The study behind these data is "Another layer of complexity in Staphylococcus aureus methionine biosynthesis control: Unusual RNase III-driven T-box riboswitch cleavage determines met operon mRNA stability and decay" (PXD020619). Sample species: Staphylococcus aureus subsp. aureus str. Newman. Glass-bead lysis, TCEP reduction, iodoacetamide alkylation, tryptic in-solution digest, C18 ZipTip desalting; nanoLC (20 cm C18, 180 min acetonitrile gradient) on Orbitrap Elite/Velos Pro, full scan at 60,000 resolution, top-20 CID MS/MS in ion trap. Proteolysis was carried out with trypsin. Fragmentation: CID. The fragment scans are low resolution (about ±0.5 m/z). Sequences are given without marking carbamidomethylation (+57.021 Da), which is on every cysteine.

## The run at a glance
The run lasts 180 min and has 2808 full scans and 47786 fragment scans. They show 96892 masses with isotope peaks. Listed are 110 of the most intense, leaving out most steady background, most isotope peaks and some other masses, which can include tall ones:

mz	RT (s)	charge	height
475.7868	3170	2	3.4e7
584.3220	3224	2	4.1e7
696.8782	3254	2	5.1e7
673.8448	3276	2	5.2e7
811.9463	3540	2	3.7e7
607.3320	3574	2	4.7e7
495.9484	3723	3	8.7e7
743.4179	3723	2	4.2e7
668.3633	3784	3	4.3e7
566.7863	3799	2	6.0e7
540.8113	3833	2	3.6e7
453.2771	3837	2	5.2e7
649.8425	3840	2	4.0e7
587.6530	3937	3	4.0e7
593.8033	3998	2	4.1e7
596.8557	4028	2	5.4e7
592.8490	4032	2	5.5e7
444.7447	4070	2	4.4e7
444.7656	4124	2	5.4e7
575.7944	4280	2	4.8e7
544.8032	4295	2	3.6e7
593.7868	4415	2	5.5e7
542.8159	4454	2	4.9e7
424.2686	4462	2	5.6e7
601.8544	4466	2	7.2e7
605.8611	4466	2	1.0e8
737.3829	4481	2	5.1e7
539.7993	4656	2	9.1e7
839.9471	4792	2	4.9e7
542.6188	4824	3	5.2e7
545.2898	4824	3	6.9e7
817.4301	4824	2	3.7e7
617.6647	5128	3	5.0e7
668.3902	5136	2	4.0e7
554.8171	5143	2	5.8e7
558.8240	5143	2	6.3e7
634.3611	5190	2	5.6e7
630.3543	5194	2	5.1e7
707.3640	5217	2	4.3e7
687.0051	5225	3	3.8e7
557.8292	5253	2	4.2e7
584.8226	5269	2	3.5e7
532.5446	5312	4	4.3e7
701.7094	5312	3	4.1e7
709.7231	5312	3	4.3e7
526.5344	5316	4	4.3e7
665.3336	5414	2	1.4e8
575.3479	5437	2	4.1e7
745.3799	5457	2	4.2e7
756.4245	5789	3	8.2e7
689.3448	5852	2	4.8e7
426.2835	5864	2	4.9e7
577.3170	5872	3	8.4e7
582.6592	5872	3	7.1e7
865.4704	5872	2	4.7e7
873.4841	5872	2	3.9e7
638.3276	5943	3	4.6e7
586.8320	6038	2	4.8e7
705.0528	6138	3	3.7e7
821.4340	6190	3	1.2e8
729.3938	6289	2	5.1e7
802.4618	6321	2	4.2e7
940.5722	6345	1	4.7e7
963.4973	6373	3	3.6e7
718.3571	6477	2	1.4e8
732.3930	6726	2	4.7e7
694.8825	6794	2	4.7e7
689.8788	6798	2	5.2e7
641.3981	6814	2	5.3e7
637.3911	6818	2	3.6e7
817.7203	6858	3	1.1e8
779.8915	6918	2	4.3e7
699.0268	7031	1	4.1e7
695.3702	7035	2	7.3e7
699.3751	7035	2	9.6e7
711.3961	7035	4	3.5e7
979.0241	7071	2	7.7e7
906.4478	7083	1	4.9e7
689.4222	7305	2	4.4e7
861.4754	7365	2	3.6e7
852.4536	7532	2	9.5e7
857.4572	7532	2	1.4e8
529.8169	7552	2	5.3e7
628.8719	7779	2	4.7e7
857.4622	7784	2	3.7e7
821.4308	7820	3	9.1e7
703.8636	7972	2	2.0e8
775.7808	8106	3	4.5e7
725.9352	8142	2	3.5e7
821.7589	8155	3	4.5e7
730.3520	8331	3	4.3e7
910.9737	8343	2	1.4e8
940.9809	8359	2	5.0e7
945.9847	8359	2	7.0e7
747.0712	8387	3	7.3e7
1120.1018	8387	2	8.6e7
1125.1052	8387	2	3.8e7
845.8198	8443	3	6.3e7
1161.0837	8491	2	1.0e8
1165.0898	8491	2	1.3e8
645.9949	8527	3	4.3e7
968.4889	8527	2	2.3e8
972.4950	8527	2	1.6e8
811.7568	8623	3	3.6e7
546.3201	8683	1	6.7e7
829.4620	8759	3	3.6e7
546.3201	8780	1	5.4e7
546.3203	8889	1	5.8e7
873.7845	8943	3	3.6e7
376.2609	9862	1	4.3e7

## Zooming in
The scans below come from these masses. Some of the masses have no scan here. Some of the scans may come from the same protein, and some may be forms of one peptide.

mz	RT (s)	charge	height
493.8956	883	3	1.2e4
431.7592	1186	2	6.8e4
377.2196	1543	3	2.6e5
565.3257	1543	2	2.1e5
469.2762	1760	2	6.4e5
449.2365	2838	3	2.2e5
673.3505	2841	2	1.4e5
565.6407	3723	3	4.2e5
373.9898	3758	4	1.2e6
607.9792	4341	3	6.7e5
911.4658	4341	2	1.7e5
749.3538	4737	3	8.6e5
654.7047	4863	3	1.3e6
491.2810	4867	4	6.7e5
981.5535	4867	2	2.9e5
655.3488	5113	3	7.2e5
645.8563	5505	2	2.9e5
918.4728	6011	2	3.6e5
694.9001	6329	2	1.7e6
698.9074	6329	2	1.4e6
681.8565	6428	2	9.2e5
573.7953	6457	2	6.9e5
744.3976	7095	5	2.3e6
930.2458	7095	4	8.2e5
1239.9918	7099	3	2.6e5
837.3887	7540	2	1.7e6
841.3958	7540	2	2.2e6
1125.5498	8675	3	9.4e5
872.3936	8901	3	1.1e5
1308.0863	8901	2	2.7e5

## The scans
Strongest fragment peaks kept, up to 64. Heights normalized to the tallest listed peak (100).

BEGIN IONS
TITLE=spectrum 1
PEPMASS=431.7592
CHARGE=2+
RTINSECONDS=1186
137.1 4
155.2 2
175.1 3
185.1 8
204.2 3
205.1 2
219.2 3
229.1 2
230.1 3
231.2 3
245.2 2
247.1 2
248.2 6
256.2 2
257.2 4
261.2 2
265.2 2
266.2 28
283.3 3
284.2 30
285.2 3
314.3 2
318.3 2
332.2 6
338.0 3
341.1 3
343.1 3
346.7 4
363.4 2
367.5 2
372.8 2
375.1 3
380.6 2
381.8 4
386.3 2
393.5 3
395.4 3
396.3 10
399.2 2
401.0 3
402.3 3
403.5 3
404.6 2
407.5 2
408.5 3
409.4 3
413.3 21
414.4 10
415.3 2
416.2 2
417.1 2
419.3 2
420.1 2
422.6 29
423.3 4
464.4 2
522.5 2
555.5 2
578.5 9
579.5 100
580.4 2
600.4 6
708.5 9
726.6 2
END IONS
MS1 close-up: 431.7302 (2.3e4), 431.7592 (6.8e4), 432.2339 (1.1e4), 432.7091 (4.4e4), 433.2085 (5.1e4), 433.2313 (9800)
Top hit: R(+10.01)LIADEK(+8.01) - 0.95
Peaks accounted for:
* 155.2 = y1
* 266.2 = y2-H2O
* 284.2 = y2
* 393.5 = b3
* 399.2 = y3
* 422.6 = precursor-H2O²⁺
* 464.4 = b4
* 579.5 = b5
* 580.4 = b5+i
* 708.5 = b6

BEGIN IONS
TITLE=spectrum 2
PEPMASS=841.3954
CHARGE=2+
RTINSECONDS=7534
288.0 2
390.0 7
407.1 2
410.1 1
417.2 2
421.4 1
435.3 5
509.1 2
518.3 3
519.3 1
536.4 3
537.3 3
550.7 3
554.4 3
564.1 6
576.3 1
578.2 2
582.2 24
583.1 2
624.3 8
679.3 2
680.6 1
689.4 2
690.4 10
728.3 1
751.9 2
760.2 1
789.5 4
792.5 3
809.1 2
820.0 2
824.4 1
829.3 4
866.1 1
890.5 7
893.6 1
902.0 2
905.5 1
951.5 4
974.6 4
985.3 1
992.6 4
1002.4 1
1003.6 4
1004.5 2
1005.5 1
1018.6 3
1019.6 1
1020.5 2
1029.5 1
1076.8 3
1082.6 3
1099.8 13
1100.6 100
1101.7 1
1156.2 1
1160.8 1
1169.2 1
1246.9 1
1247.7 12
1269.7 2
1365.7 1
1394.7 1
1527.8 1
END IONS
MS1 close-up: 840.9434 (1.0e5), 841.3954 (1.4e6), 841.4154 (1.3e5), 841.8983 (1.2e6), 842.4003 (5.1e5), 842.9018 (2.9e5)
Top hit: DGDFFPLTVNYEEK(+8.01) - 0.99
Peaks accounted for:
* 288.0 = b3
* 435.3 = b4
* 550.7 = y9²⁺
* 554.4 = a5
* 576.3 = y4
* 582.2 = b5
* 583.1 = b5+i
* 624.3 = y10²⁺
* 690.4 = y5
* 789.5 = y6
* 792.5 = b7
* 890.5 = y7
* 974.6 = b9-H2O
* 992.6 = b9
* 1003.6 = y8
* 1004.5 = y8+i
* 1082.6 = y9-H2O
* 1100.6 = y9
* 1101.7 = y9+i
* 1247.7 = y10
* 1269.7 = b11

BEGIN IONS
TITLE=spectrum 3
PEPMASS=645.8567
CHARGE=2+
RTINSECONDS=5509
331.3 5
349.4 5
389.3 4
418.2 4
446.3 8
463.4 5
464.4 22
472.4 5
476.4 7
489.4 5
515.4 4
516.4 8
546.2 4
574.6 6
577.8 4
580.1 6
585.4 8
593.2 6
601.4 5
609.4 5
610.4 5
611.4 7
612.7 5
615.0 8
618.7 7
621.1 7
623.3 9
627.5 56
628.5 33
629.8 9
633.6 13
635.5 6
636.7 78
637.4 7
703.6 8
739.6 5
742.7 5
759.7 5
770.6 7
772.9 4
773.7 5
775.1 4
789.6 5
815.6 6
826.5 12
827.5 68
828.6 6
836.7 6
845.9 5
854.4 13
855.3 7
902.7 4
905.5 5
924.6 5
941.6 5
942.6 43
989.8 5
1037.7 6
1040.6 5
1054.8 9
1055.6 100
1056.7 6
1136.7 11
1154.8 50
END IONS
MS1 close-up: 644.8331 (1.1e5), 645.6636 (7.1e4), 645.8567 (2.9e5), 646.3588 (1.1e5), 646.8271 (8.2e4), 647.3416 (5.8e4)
Top hit: K(+8.01)VIDGFFSSFK(+8.01) - 0.99
Peaks accounted for:
* 331.3 = b3-H2O
* 349.4 = b3
* 389.3 = y3
* 446.3 = b4-H2O
* 464.4 = b4
* 476.4 = y4
* 623.3 = y5
* 636.7 = precursor-H2O²⁺
* 770.6 = y6
* 815.6 = b7
* 827.5 = y7
* 828.6 = y7+i
* 902.7 = b8
* 924.6 = y8-H2O
* 942.6 = y8
* 989.8 = b9
* 1037.7 = y9-H2O
* 1055.6 = y9
* 1056.7 = y9+i
* 1136.7 = b10
* 1154.8 = y10

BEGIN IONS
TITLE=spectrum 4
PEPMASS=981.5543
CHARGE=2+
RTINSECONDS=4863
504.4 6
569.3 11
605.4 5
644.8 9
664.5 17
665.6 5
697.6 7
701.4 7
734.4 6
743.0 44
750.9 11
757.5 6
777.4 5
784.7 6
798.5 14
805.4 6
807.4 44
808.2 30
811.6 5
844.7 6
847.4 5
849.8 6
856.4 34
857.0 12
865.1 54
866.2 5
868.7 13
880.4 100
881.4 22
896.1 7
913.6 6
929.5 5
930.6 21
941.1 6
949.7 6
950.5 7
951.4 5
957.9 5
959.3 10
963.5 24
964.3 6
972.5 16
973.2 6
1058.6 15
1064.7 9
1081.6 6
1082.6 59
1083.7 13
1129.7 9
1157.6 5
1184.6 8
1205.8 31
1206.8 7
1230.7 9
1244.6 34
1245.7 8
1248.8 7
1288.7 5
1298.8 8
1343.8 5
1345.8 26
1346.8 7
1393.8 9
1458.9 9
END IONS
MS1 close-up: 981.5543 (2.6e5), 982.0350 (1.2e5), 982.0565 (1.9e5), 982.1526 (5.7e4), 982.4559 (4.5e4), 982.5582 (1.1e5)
Top hit: K(+8.01)PDEIR(+10.01)PLDSEVGILPR(+10.01) - 0.99
Peaks accounted for:
* 664.5 = y6
* 665.6 = y6+i
* 743.0 = y13²⁺
* 757.5 = b6
* 798.5 = y14-H2O²⁺
* 807.4 = y14²⁺
* 865.1 = y15²⁺
* 880.4 = y8
* 881.4 = y8+i
* 913.6 = y16²⁺
* 949.7 = b8-H2O
* 950.5 = b8-NH3
* 951.4 = b8-NH3+i
* 972.5 = precursor-H2O²⁺
* 1064.7 = b9-H2O
* 1082.6 = b9
* 1083.7 = b9+i
* 1205.8 = y11
* 1206.8 = y11+i
* 1298.8 = b11

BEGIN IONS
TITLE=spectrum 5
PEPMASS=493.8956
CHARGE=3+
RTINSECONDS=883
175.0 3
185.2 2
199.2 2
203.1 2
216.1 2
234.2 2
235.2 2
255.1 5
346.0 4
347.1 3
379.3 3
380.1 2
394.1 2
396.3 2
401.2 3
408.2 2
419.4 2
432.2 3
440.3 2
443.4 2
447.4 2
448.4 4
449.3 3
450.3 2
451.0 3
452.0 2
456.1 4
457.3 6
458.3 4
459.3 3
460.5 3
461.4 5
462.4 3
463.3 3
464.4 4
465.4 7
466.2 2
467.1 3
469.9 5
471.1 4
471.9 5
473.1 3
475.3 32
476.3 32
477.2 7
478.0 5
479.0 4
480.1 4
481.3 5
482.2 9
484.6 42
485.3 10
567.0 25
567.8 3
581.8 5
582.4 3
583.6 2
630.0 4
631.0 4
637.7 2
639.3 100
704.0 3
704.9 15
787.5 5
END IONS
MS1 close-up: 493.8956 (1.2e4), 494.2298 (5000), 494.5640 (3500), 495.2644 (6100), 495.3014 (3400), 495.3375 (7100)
Top hit: AMDNHPQQTQSSK(+8.01) - 0.99
Peaks accounted for:
* 203.1 = b2
* 432.2 = b4
* 457.3 = y4
* 567.0 = b10-H2O²⁺
* 639.3 = y11²⁺
* 704.9 = y12²⁺

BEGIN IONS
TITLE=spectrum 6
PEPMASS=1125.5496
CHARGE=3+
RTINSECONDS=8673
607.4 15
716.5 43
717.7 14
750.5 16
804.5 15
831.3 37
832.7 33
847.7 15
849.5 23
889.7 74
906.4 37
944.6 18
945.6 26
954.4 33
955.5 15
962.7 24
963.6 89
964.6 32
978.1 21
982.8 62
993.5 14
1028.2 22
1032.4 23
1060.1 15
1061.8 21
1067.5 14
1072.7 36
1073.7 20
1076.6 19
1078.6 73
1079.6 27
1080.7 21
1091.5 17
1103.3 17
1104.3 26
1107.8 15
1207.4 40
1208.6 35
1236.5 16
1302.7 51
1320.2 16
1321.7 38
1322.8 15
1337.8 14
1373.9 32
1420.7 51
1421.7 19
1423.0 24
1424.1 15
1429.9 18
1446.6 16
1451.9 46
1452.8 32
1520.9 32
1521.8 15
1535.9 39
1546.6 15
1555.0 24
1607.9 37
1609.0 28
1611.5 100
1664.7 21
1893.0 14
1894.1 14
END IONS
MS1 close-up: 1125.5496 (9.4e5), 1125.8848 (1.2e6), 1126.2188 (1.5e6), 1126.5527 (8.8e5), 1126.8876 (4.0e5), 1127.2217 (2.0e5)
Top hit: DENLDNLK(+8.01)EEIVNEFIDEEDPENELLIK(+8.01) - 0.90
Peaks accounted for:
* 832.7 = b14²⁺
* 847.7 = y14-H2O²⁺
* 849.5 = y7-NH3
* 906.4 = b15²⁺
* 945.6 = y8-H2O
* 962.7 = b16²⁺
* 963.6 = y8
* 964.6 = y8+i
* 978.1 = y16²⁺
* 1078.6 = y9
* 1321.7 = b11
* 1322.8 = b11+i
* 1337.8 = y22²⁺
* 1420.7 = b12
* 1421.7 = b12+i

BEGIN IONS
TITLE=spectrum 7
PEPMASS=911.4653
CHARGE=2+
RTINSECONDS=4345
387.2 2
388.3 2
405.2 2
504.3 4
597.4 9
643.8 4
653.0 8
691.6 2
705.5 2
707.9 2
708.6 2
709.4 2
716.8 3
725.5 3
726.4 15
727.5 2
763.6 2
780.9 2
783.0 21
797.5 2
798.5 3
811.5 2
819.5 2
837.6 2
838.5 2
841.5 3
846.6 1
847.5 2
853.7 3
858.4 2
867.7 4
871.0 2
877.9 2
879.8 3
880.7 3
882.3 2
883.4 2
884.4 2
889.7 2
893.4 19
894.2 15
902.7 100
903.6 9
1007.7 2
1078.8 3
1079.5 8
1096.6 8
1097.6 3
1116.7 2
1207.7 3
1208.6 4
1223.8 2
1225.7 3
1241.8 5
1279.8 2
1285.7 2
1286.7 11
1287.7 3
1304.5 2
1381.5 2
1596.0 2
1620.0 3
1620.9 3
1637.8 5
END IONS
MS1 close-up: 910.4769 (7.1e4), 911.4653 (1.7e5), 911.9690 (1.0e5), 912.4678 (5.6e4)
Top hit: QEFIPAER(+10.01)DEALVER(+10.01) - 0.99
Peaks accounted for:
* 387.2 = b3-H2O
* 504.3 = y8²⁺
* 597.4 = y5 or b5-H2O
* 643.8 = y11-H2O²⁺
* 653.0 = y11²⁺
* 705.5 = b12²⁺
* 726.4 = y6
* 727.5 = y6+i
* 783.0 = y13²⁺
* 798.5 = b7-NH3
* 841.5 = y7
* 902.7 = precursor-H2O²⁺
* 1079.5 = b9-NH3
* 1096.6 = b9
* 1097.6 = b9+i
* 1208.6 = b10-NH3
* 1225.7 = b10
* 1286.7 = y11-H2O
* 1620.9 = b14-NH3
* 1637.8 = b14

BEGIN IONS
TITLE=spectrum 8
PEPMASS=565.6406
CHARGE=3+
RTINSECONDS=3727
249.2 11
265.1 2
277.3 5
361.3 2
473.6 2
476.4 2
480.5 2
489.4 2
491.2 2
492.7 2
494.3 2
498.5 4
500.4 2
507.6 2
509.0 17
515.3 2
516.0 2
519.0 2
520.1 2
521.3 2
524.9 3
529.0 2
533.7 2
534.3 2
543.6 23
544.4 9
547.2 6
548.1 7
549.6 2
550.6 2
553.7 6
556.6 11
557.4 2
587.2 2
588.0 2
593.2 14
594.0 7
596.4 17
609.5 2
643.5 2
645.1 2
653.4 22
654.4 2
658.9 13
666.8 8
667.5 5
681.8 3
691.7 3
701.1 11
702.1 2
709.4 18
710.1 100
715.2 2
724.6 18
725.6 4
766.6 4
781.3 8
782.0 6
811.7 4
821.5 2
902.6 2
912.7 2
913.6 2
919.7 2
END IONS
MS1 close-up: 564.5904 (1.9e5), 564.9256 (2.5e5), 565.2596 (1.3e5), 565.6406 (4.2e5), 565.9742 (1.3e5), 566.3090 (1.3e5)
Top hit: YIINPTVEEK(+8.01)EVSR(+10.01) - 0.99
Peaks accounted for:
* 249.2 = a2
* 277.3 = b2
* 548.1 = y9²⁺
* 596.4 = y10²⁺
* 653.4 = y11²⁺
* 701.1 = y12-H2O²⁺
* 710.1 = y12²⁺
* 766.6 = y13²⁺

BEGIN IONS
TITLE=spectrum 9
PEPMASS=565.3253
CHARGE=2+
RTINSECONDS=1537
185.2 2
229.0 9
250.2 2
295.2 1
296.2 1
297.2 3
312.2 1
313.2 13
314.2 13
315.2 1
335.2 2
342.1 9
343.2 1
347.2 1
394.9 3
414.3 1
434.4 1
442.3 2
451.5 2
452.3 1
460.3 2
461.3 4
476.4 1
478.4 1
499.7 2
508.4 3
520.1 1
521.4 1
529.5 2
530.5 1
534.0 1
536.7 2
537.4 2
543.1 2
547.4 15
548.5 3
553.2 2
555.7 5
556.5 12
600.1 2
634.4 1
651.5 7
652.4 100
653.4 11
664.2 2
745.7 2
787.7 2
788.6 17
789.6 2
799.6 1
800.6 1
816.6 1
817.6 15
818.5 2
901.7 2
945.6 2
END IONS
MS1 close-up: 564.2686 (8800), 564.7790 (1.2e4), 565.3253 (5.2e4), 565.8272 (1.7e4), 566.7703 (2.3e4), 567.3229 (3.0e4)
Top hit: GGNLK(+8.01)PLEQR(+10.01) - 0.99
Peaks accounted for:
* 229.0 = b3
* 313.2 = y2
* 342.1 = b4
* 394.9 = y6²⁺
* 461.3 = b5-NH3
* 508.4 = y8²⁺
* 547.4 = a6
* 556.5 = precursor-H2O²⁺
* 652.4 = y5
* 653.4 = y5+i
* 788.6 = y6
* 817.6 = b8
* 818.5 = b8+i

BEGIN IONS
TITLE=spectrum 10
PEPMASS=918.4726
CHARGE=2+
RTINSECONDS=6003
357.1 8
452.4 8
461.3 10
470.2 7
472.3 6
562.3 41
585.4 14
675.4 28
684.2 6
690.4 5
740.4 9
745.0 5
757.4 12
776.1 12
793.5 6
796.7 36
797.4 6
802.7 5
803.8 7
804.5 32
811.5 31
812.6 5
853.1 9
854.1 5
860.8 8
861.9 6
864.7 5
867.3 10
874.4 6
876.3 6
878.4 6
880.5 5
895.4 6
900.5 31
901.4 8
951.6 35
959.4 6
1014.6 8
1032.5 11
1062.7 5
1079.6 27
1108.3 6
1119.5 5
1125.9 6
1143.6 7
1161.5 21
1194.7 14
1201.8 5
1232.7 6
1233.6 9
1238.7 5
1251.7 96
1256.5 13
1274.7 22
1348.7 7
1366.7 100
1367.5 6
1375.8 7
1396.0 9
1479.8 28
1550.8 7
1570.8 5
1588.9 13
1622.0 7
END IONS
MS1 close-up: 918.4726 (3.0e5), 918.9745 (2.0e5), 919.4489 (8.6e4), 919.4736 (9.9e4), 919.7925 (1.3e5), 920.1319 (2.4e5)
Top hit: ITAALDGDQFEITNVTK - 0.99
Peaks accounted for:
* 357.1 = b4
* 452.4 = b5-H2O
* 461.3 = y4
* 470.2 = b5
* 562.3 = y5
* 585.4 = b6
* 675.4 = y6
* 740.4 = y13²⁺ or b8-NH3
* 757.4 = b8
* 776.1 = y14²⁺
* 804.5 = y7
* 811.5 = y15²⁺
* 853.1 = y16-H2O²⁺
* 951.6 = y8
* 1014.6 = b10-H2O
* 1032.5 = b10
* 1062.7 = y9-NH3
* 1079.6 = y9
* 1143.6 = b11-H2O
* 1161.5 = b11
* 1194.7 = y10
* 1233.6 = y11-H2O
* 1251.7 = y11
* 1256.5 = b12-H2O
* 1274.7 = b12
* 1348.7 = y12-H2O
* 1366.7 = y12
* 1367.5 = y12+i
* 1375.8 = b13
* 1479.8 = y13
* 1550.8 = y14
* 1570.8 = b15-H2O
* 1588.9 = b15
* 1622.0 = y15

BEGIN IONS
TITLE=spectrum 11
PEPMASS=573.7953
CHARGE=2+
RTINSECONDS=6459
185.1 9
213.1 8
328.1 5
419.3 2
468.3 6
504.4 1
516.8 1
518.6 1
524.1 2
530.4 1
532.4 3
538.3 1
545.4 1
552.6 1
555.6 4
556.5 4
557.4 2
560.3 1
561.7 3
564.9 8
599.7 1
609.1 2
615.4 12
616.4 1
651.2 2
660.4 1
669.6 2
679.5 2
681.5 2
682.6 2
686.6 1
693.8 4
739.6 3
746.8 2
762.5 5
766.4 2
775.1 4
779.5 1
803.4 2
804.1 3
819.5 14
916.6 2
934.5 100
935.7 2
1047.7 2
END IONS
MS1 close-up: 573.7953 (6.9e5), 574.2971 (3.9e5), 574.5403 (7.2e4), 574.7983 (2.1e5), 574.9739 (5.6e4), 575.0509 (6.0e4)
Top hit: VIDGFFSSFK - 0.99
Peaks accounted for:
* 185.1 = a2
* 213.1 = b2
* 328.1 = b3
* 468.3 = y4
* 532.4 = b5
* 564.9 = precursor-H2O²⁺
* 615.4 = y5
* 616.4 = y5+i
* 679.5 = b6
* 762.5 = y6
* 819.5 = y7
* 934.5 = y8
* 935.7 = y8+i
* 1047.7 = y9

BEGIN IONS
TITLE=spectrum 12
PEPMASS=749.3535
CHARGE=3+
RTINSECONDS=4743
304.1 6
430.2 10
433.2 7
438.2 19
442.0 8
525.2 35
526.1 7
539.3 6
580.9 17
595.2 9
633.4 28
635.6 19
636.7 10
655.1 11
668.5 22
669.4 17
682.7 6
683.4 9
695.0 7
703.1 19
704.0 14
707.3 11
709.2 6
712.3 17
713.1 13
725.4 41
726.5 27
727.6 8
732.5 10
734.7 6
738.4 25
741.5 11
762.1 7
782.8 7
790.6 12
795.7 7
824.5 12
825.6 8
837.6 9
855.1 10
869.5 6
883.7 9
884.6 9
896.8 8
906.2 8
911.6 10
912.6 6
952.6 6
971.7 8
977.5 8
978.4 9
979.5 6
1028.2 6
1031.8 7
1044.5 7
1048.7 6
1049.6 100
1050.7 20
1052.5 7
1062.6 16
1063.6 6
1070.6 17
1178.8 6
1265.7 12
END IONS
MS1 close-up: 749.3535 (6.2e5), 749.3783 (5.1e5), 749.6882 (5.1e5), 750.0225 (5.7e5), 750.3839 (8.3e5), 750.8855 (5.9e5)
Top hit: FMHHYNFPNFSVGETGPVR(+10.01) - 0.99
Peaks accounted for:
* 438.2 = y4
* 525.2 = a4
* 539.3 = y5
* 595.2 = b9²⁺
* 635.6 = y12²⁺
* 655.1 = b17³⁺
* 668.5 = y6 or b10²⁺
* 703.1 = b11-H2O²⁺
* 707.3 = y7-H2O
* 709.2 = y13²⁺
* 712.3 = b11²⁺
* 725.4 = y7
* 824.5 = y8
* 825.6 = y8+i
* 911.6 = y9
* 912.6 = y9+i
* 977.5 = b7
* 1031.8 = b18²⁺
* 1049.6 = y18²⁺

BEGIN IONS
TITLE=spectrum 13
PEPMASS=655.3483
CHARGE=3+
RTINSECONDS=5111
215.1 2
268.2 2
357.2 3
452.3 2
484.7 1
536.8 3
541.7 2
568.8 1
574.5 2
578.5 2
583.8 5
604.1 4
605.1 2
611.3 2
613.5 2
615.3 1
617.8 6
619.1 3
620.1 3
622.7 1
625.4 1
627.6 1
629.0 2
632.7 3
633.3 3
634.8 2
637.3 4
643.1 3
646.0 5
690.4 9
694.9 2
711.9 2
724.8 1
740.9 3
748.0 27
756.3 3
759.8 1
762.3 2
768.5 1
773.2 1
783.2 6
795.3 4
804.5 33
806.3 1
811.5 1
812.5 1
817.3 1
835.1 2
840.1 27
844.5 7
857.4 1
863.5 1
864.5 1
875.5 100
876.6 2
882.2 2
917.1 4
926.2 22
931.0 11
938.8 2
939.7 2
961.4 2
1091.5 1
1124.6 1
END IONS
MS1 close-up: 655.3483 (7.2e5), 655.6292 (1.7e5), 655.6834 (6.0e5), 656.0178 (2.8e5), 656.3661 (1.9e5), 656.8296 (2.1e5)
Against scan 10, the neutral mass is about 128.09 Da heavier. Recurring here: that scan's b4. Shifted by that mass, divided by the ion's charge: scan 10's y5 to 690.4 (y6 here), y14²⁺ to 840.1 (y15²⁺ here), y15²⁺ to 875.5 (y16²⁺ here).
Top hit: ITAALDGDQFEITNVTKK - 0.90
Peaks accounted for:
* 215.1 = b2
* 357.2 = b4
* 536.8 = y14³⁺
* 617.8 = y17³⁺
* 629.0 = b12-H2O²⁺
* 690.4 = y6
* 748.0 = y13²⁺
* 804.5 = y14²⁺
* 840.1 = y15²⁺
* 875.5 = y16²⁺
* 917.1 = y17-H2O²⁺
* 926.2 = y17²⁺

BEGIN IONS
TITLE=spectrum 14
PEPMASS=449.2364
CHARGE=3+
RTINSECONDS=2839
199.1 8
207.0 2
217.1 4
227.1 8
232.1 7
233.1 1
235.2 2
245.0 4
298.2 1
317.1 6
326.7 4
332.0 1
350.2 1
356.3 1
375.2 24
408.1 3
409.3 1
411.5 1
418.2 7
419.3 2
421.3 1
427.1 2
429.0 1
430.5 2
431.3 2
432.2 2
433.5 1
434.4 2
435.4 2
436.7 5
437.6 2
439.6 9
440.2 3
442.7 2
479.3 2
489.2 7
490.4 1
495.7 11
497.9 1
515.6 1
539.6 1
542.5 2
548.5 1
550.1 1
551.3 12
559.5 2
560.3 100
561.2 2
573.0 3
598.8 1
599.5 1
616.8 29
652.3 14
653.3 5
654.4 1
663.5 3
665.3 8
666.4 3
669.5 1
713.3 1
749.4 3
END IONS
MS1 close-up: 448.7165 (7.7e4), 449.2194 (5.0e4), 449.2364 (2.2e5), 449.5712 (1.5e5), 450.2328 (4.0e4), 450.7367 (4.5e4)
Top hit: ILELEDSKENR - 0.99
Peaks accounted for:
* 199.1 = a2
* 227.1 = b2
* 317.1 = y5²⁺
* 418.2 = y3
* 419.3 = y3+i
* 439.6 = y7²⁺
* 495.7 = y8²⁺
* 551.3 = y9-H2O²⁺
* 560.3 = y9²⁺
* 616.8 = y10²⁺

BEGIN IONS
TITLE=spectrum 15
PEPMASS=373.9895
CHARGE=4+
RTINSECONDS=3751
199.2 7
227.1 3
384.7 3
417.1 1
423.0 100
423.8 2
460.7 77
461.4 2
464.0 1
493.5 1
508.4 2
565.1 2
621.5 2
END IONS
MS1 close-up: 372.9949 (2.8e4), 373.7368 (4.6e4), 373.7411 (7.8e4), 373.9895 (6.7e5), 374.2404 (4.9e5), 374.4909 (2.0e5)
Top hit: LIDR(+10.01)PIR(+10.01)PLFPK(+8.01) - 0.75
Peaks accounted for:
* 199.2 = a2
* 227.1 = b2
* 384.7 = y9³⁺
* 423.0 = y10³⁺
* 460.7 = y11³⁺
* 508.4 = b4
* 621.5 = b10²⁺

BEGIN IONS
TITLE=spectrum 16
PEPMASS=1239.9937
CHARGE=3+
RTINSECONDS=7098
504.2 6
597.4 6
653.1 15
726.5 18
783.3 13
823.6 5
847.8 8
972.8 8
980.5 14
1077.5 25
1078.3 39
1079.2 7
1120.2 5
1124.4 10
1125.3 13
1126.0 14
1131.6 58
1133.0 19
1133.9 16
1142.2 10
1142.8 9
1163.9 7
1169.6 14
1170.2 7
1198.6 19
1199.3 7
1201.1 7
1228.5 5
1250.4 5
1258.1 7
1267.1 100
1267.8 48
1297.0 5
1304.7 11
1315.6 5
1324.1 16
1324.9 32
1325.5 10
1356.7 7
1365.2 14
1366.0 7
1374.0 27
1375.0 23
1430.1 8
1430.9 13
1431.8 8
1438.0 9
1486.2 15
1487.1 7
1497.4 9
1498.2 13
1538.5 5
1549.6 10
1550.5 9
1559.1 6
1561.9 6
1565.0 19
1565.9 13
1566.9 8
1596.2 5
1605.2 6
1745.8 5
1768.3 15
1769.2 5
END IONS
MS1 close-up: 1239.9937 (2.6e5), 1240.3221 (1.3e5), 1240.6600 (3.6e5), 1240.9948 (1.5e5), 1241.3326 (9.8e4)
Top hit: LVDFQQQIVDHIQPVK(+8.01)QEFIPAER(+10.01)DEALVER(+10.01) - 0.90
Peaks accounted for:
* 597.4 = y5
* 653.1 = y11²⁺
* 726.5 = y6
* 783.3 = b13²⁺ or y13²⁺
* 823.6 = y7-H2O
* 847.8 = y14²⁺
* 972.8 = b8
* 1077.5 = y18²⁺ or b18²⁺
* 1133.0 = y19-H2O²⁺
* 1169.6 = y29³⁺ or b10-NH3
* 1198.6 = y20²⁺
* 1267.1 = y21²⁺
* 1304.7 = y11
* 1356.7 = b23²⁺
* 1374.0 = y23²⁺
* 1549.6 = y26-H2O²⁺
* 1565.0 = y13 or b13

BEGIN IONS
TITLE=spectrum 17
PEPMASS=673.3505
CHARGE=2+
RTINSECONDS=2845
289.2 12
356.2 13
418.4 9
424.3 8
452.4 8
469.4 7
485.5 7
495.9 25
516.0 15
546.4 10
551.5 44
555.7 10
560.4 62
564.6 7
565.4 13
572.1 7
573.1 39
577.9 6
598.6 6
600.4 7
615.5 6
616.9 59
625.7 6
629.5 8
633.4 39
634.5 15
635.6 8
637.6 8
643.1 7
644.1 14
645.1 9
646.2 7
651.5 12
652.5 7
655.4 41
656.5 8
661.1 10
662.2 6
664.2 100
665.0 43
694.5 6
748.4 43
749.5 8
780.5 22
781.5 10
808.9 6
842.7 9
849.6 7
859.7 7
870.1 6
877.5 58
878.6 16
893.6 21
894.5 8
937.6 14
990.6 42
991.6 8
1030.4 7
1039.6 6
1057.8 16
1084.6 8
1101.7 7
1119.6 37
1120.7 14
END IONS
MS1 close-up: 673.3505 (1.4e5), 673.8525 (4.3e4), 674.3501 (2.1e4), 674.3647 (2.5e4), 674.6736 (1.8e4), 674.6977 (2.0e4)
The same neutral mass as scan 14, at another charge and at about the same time. Recurring here: that scan's y3, y8²⁺, y9²⁺ and y10²⁺.
Top hit: ILELEDSKENR - 0.99
Peaks accounted for:
* 289.2 = y2
* 356.2 = b3
* 418.4 = y3
* 469.4 = b4
* 495.9 = y8²⁺
* 546.4 = y4
* 560.4 = y9²⁺
* 598.6 = b5
* 615.5 = y5-H2O
* 616.9 = y10²⁺
* 633.4 = y5
* 634.5 = y5+i
* 664.2 = precursor-H2O²⁺
* 748.4 = y6
* 749.5 = y6+i
* 877.5 = y7
* 878.6 = y7+i
* 990.6 = y8
* 991.6 = y8+i
* 1039.6 = b9-H2O
* 1057.8 = b9
* 1101.7 = y9-H2O
* 1119.6 = y9
* 1120.7 = y9+i

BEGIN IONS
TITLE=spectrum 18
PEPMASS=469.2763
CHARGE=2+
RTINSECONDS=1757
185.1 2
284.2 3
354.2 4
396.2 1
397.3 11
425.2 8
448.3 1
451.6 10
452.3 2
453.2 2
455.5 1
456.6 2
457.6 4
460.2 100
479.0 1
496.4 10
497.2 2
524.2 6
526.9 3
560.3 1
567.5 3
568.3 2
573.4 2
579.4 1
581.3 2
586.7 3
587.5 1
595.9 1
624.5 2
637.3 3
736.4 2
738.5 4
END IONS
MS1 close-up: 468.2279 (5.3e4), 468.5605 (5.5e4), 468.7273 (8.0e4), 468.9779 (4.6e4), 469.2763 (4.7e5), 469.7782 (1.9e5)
Top hit: QANGAVLVR(+10.01) - 0.99
Peaks accounted for:
* 185.1 = y1
* 284.2 = y2
* 354.2 = b4-NH3
* 397.3 = y3
* 425.2 = b5-NH3
* 460.2 = precursor-H2O²⁺
* 496.4 = y4
* 497.2 = y4+i
* 524.2 = b6-NH3
* 567.5 = y5
* 624.5 = y6
* 637.3 = b7-NH3
* 738.5 = y7

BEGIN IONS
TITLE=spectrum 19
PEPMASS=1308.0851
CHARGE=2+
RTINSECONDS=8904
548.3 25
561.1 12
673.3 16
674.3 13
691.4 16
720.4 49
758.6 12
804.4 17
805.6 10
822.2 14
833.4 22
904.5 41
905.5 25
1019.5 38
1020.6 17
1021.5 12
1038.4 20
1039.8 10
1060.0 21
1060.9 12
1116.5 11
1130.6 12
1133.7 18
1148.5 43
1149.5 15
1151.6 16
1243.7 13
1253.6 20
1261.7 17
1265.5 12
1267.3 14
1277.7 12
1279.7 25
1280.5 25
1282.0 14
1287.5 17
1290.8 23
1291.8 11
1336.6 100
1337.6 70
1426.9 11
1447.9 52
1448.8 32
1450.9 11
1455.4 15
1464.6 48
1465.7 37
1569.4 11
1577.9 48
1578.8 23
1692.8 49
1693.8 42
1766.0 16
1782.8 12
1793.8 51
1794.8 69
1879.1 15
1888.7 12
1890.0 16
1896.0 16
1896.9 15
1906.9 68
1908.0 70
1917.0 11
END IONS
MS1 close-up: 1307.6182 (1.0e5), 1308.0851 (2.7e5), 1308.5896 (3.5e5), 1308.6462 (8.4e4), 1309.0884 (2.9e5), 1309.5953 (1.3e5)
Top hit: EDSYTILTDIQGMEDALGDMDFK(+8.01) - 0.99
Peaks accounted for:
* 548.3 = y4
* 691.4 = b6-H2O
* 720.4 = y6
* 804.4 = b7-H2O
* 833.4 = y7
* 904.5 = y8
* 1019.5 = y9
* 1038.4 = b9
* 1130.6 = y10-H2O
* 1133.7 = b10-H2O or y20-H2O²⁺
* 1148.5 = y10
* 1149.5 = y10+i
* 1151.6 = b10
* 1243.7 = y22²⁺
* 1261.7 = b11-H2O
* 1279.7 = b11
* 1336.6 = y12
* 1337.6 = y12+i
* 1464.6 = y13
* 1465.7 = y13+i
* 1577.9 = y14
* 1578.8 = y14+i
* 1692.8 = y15
* 1693.8 = y15+i
* 1782.8 = b16
* 1793.8 = y16
* 1794.8 = y16+i
* 1906.9 = y17
* 1908.0 = y17+i

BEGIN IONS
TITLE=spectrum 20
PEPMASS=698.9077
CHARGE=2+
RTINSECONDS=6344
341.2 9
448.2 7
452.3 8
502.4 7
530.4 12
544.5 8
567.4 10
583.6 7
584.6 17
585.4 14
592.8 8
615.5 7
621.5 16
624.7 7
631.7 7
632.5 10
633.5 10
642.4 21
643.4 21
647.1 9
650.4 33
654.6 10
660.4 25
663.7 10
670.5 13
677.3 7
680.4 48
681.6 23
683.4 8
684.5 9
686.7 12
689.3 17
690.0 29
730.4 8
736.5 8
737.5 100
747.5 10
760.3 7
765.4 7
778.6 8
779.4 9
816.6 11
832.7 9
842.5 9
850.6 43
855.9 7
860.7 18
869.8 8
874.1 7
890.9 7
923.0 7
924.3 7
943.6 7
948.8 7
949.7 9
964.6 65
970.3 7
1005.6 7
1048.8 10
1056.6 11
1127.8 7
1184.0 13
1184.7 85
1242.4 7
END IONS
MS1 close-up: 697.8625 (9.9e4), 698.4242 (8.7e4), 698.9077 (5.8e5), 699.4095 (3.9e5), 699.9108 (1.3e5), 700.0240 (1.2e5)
Top hit: LVGYNISPVLWK(+8.01) - 0.99
Peaks accounted for:
* 341.2 = y2
* 530.4 = b5-NH3
* 632.5 = y5-H2O
* 642.4 = b6-H2O or y11²⁺
* 650.4 = y5
* 660.4 = b6
* 690.0 = precursor-H2O²⁺
* 730.4 = b7-NH3
* 737.5 = y6
* 747.5 = b7
* 850.6 = y7
* 943.6 = b9
* 964.6 = y8
* 1056.6 = b10
* 1127.8 = y9
* 1184.7 = y10

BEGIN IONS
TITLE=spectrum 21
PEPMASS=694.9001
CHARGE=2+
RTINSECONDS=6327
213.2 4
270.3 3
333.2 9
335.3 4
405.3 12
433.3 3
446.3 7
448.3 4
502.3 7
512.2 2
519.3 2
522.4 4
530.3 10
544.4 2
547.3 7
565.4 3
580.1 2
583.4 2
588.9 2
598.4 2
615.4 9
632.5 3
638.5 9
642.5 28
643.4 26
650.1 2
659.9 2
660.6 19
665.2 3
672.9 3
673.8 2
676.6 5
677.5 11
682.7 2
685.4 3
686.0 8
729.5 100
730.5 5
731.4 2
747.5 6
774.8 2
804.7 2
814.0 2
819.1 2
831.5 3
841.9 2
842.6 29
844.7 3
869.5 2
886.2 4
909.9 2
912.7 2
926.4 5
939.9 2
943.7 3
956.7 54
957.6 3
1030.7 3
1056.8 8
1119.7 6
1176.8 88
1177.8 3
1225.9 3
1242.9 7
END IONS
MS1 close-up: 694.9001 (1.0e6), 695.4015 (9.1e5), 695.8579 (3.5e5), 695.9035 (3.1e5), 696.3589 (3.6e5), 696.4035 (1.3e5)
Against scan 20, this peptide measures about 8.02 Da lighter. The peaks in common include scan 20's b6, b7, b9 and b10. Moved by the same mass: scan 20's y2 to 333.2, y5 to 642.5, y6 to 729.5, y7 to 842.6, y8 to 956.7.
Top hit: LVGYNISPVLWK - 0.99
Peaks accounted for:
* 213.2 = b2
* 270.3 = b3
* 333.2 = y2
* 405.3 = a4
* 433.3 = b4
* 446.3 = y3
* 519.3 = a5
* 530.3 = b5-NH3
* 547.3 = b5
* 588.9 = y10²⁺
* 632.5 = a6
* 638.5 = y11²⁺
* 642.5 = y5
* 660.6 = b6
* 686.0 = precursor-H2O²⁺
* 729.5 = y6
* 747.5 = b7
* 842.6 = y7
* 844.7 = b8
* 943.7 = b9
* 956.7 = y8
* 957.6 = y8+i
* 1056.8 = b10
* 1119.7 = y9
* 1176.8 = y10
* 1177.8 = y10+i
* 1242.9 = b11

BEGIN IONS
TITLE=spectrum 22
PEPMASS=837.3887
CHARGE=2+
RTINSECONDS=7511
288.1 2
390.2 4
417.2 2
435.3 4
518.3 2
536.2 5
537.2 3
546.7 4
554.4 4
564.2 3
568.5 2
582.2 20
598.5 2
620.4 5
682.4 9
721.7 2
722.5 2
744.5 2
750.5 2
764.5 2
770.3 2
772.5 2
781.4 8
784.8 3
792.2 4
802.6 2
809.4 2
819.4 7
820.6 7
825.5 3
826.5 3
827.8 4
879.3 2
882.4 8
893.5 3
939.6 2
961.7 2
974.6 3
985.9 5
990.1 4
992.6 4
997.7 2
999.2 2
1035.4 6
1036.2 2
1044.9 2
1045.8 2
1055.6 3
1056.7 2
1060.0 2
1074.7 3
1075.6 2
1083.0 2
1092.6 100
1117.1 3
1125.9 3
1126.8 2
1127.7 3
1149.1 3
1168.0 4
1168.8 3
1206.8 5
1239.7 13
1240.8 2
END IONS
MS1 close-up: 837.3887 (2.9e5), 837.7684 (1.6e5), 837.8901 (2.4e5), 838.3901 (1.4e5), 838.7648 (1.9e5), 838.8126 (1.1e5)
Compared with scan 2, this peptide measures about 8.01 Da lighter. The peaks in common include that scan's b3, b4, b5 and b9. Moved by the same mass: that scan's y5 to 682.4, y6 to 781.4, y7 to 882.4, y9 to 1092.6, y10 to 1239.7.
Top hit: DGDFFPLTVNYEEK - 0.99
Peaks accounted for:
* 288.1 = b3
* 417.2 = b4-H2O
* 435.3 = b4
* 554.4 = a5
* 564.2 = b5-H2O
* 582.2 = b5
* 620.4 = y10²⁺
* 682.4 = y5
* 781.4 = y6
* 882.4 = y7
* 893.5 = b8
* 992.6 = b9
* 1092.6 = y9
* 1239.7 = y10
* 1240.8 = y10+i

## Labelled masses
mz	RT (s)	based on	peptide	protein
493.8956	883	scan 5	AMDNHPQQTQSSK(+8.01)	sspA
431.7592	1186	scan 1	R(+10.01)LIADEK(+8.01)	pnp
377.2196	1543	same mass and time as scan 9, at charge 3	GGNLK(+8.01)PLEQR(+10.01)	sspA
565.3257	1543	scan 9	GGNLK(+8.01)PLEQR(+10.01)	sspA
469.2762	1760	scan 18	QANGAVLVR(+10.01)	pnp
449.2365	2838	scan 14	ILELEDSKENR	topA
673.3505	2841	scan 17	ILELEDSKENR	topA
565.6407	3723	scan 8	YIINPTVEEK(+8.01)EVSR(+10.01)	pnp
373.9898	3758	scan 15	LIDR(+10.01)PIR(+10.01)PLFPK(+8.01) (uncertain)	pnp, if the peptide is right
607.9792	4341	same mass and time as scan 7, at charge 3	QEFIPAER(+10.01)DEALVER(+10.01)	pnp
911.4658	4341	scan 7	QEFIPAER(+10.01)DEALVER(+10.01)	pnp
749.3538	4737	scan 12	FMHHYNFPNFSVGETGPVR(+10.01)	pnp
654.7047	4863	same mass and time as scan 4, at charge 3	K(+8.01)PDEIR(+10.01)PLDSEVGILPR(+10.01)	pnp
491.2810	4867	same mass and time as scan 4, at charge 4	K(+8.01)PDEIR(+10.01)PLDSEVGILPR(+10.01)	pnp
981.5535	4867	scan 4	K(+8.01)PDEIR(+10.01)PLDSEVGILPR(+10.01)	pnp
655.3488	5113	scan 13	ITAALDGDQFEITNVTKK	topA
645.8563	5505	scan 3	K(+8.01)VIDGFFSSFK(+8.01)	topA
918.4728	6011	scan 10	ITAALDGDQFEITNVTK	topA
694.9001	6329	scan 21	LVGYNISPVLWK	topA
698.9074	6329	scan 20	LVGYNISPVLWK(+8.01)	topA
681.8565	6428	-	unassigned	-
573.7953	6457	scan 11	VIDGFFSSFK	topA
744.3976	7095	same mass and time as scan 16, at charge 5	LVDFQQQIVDHIQPVK(+8.01)QEFIPAER(+10.01)DEALVER(+10.01)	pnp
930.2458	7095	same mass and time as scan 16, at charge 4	LVDFQQQIVDHIQPVK(+8.01)QEFIPAER(+10.01)DEALVER(+10.01)	pnp
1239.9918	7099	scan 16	LVDFQQQIVDHIQPVK(+8.01)QEFIPAER(+10.01)DEALVER(+10.01)	pnp
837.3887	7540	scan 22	DGDFFPLTVNYEEK	pnp
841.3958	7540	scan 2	DGDFFPLTVNYEEK(+8.01)	pnp
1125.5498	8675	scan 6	DENLDNLK(+8.01)EEIVNEFIDEEDPENELLIK(+8.01)	pnp
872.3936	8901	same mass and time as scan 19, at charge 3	EDSYTILTDIQGMEDALGDMDFK(+8.01)	pnp
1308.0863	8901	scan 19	EDSYTILTDIQGMEDALGDMDFK(+8.01)	pnp

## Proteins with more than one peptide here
- Scans 1, 2, 4, 6, 7, 8, 12, 16, 18, 19 and 22: 10 peptides of Polyribonucleotide nucleotidyltransferase (pnp, A6QGH3). These scans cover residues 27-35, 53-66, 161-174, 215-245, 268-295, 311-317, 324-340, 380-398 and 476-498 of its 698 residues. Scan 15 may belong here too.
- Scans 3, 10, 11, 13, 14, 17, 20 and 21: 6 peptides of DNA topoisomerase 1 (topA, Q99UM1). These scans cover residues 97-107, 145-156, 227-244 and 543-553 of its 689 residues.
- Scans 5 and 9: 2 peptides of Glutamyl endopeptidase (sspA, Q99V45). These scans cover residues 34-46 and 55-64 of its 342 residues.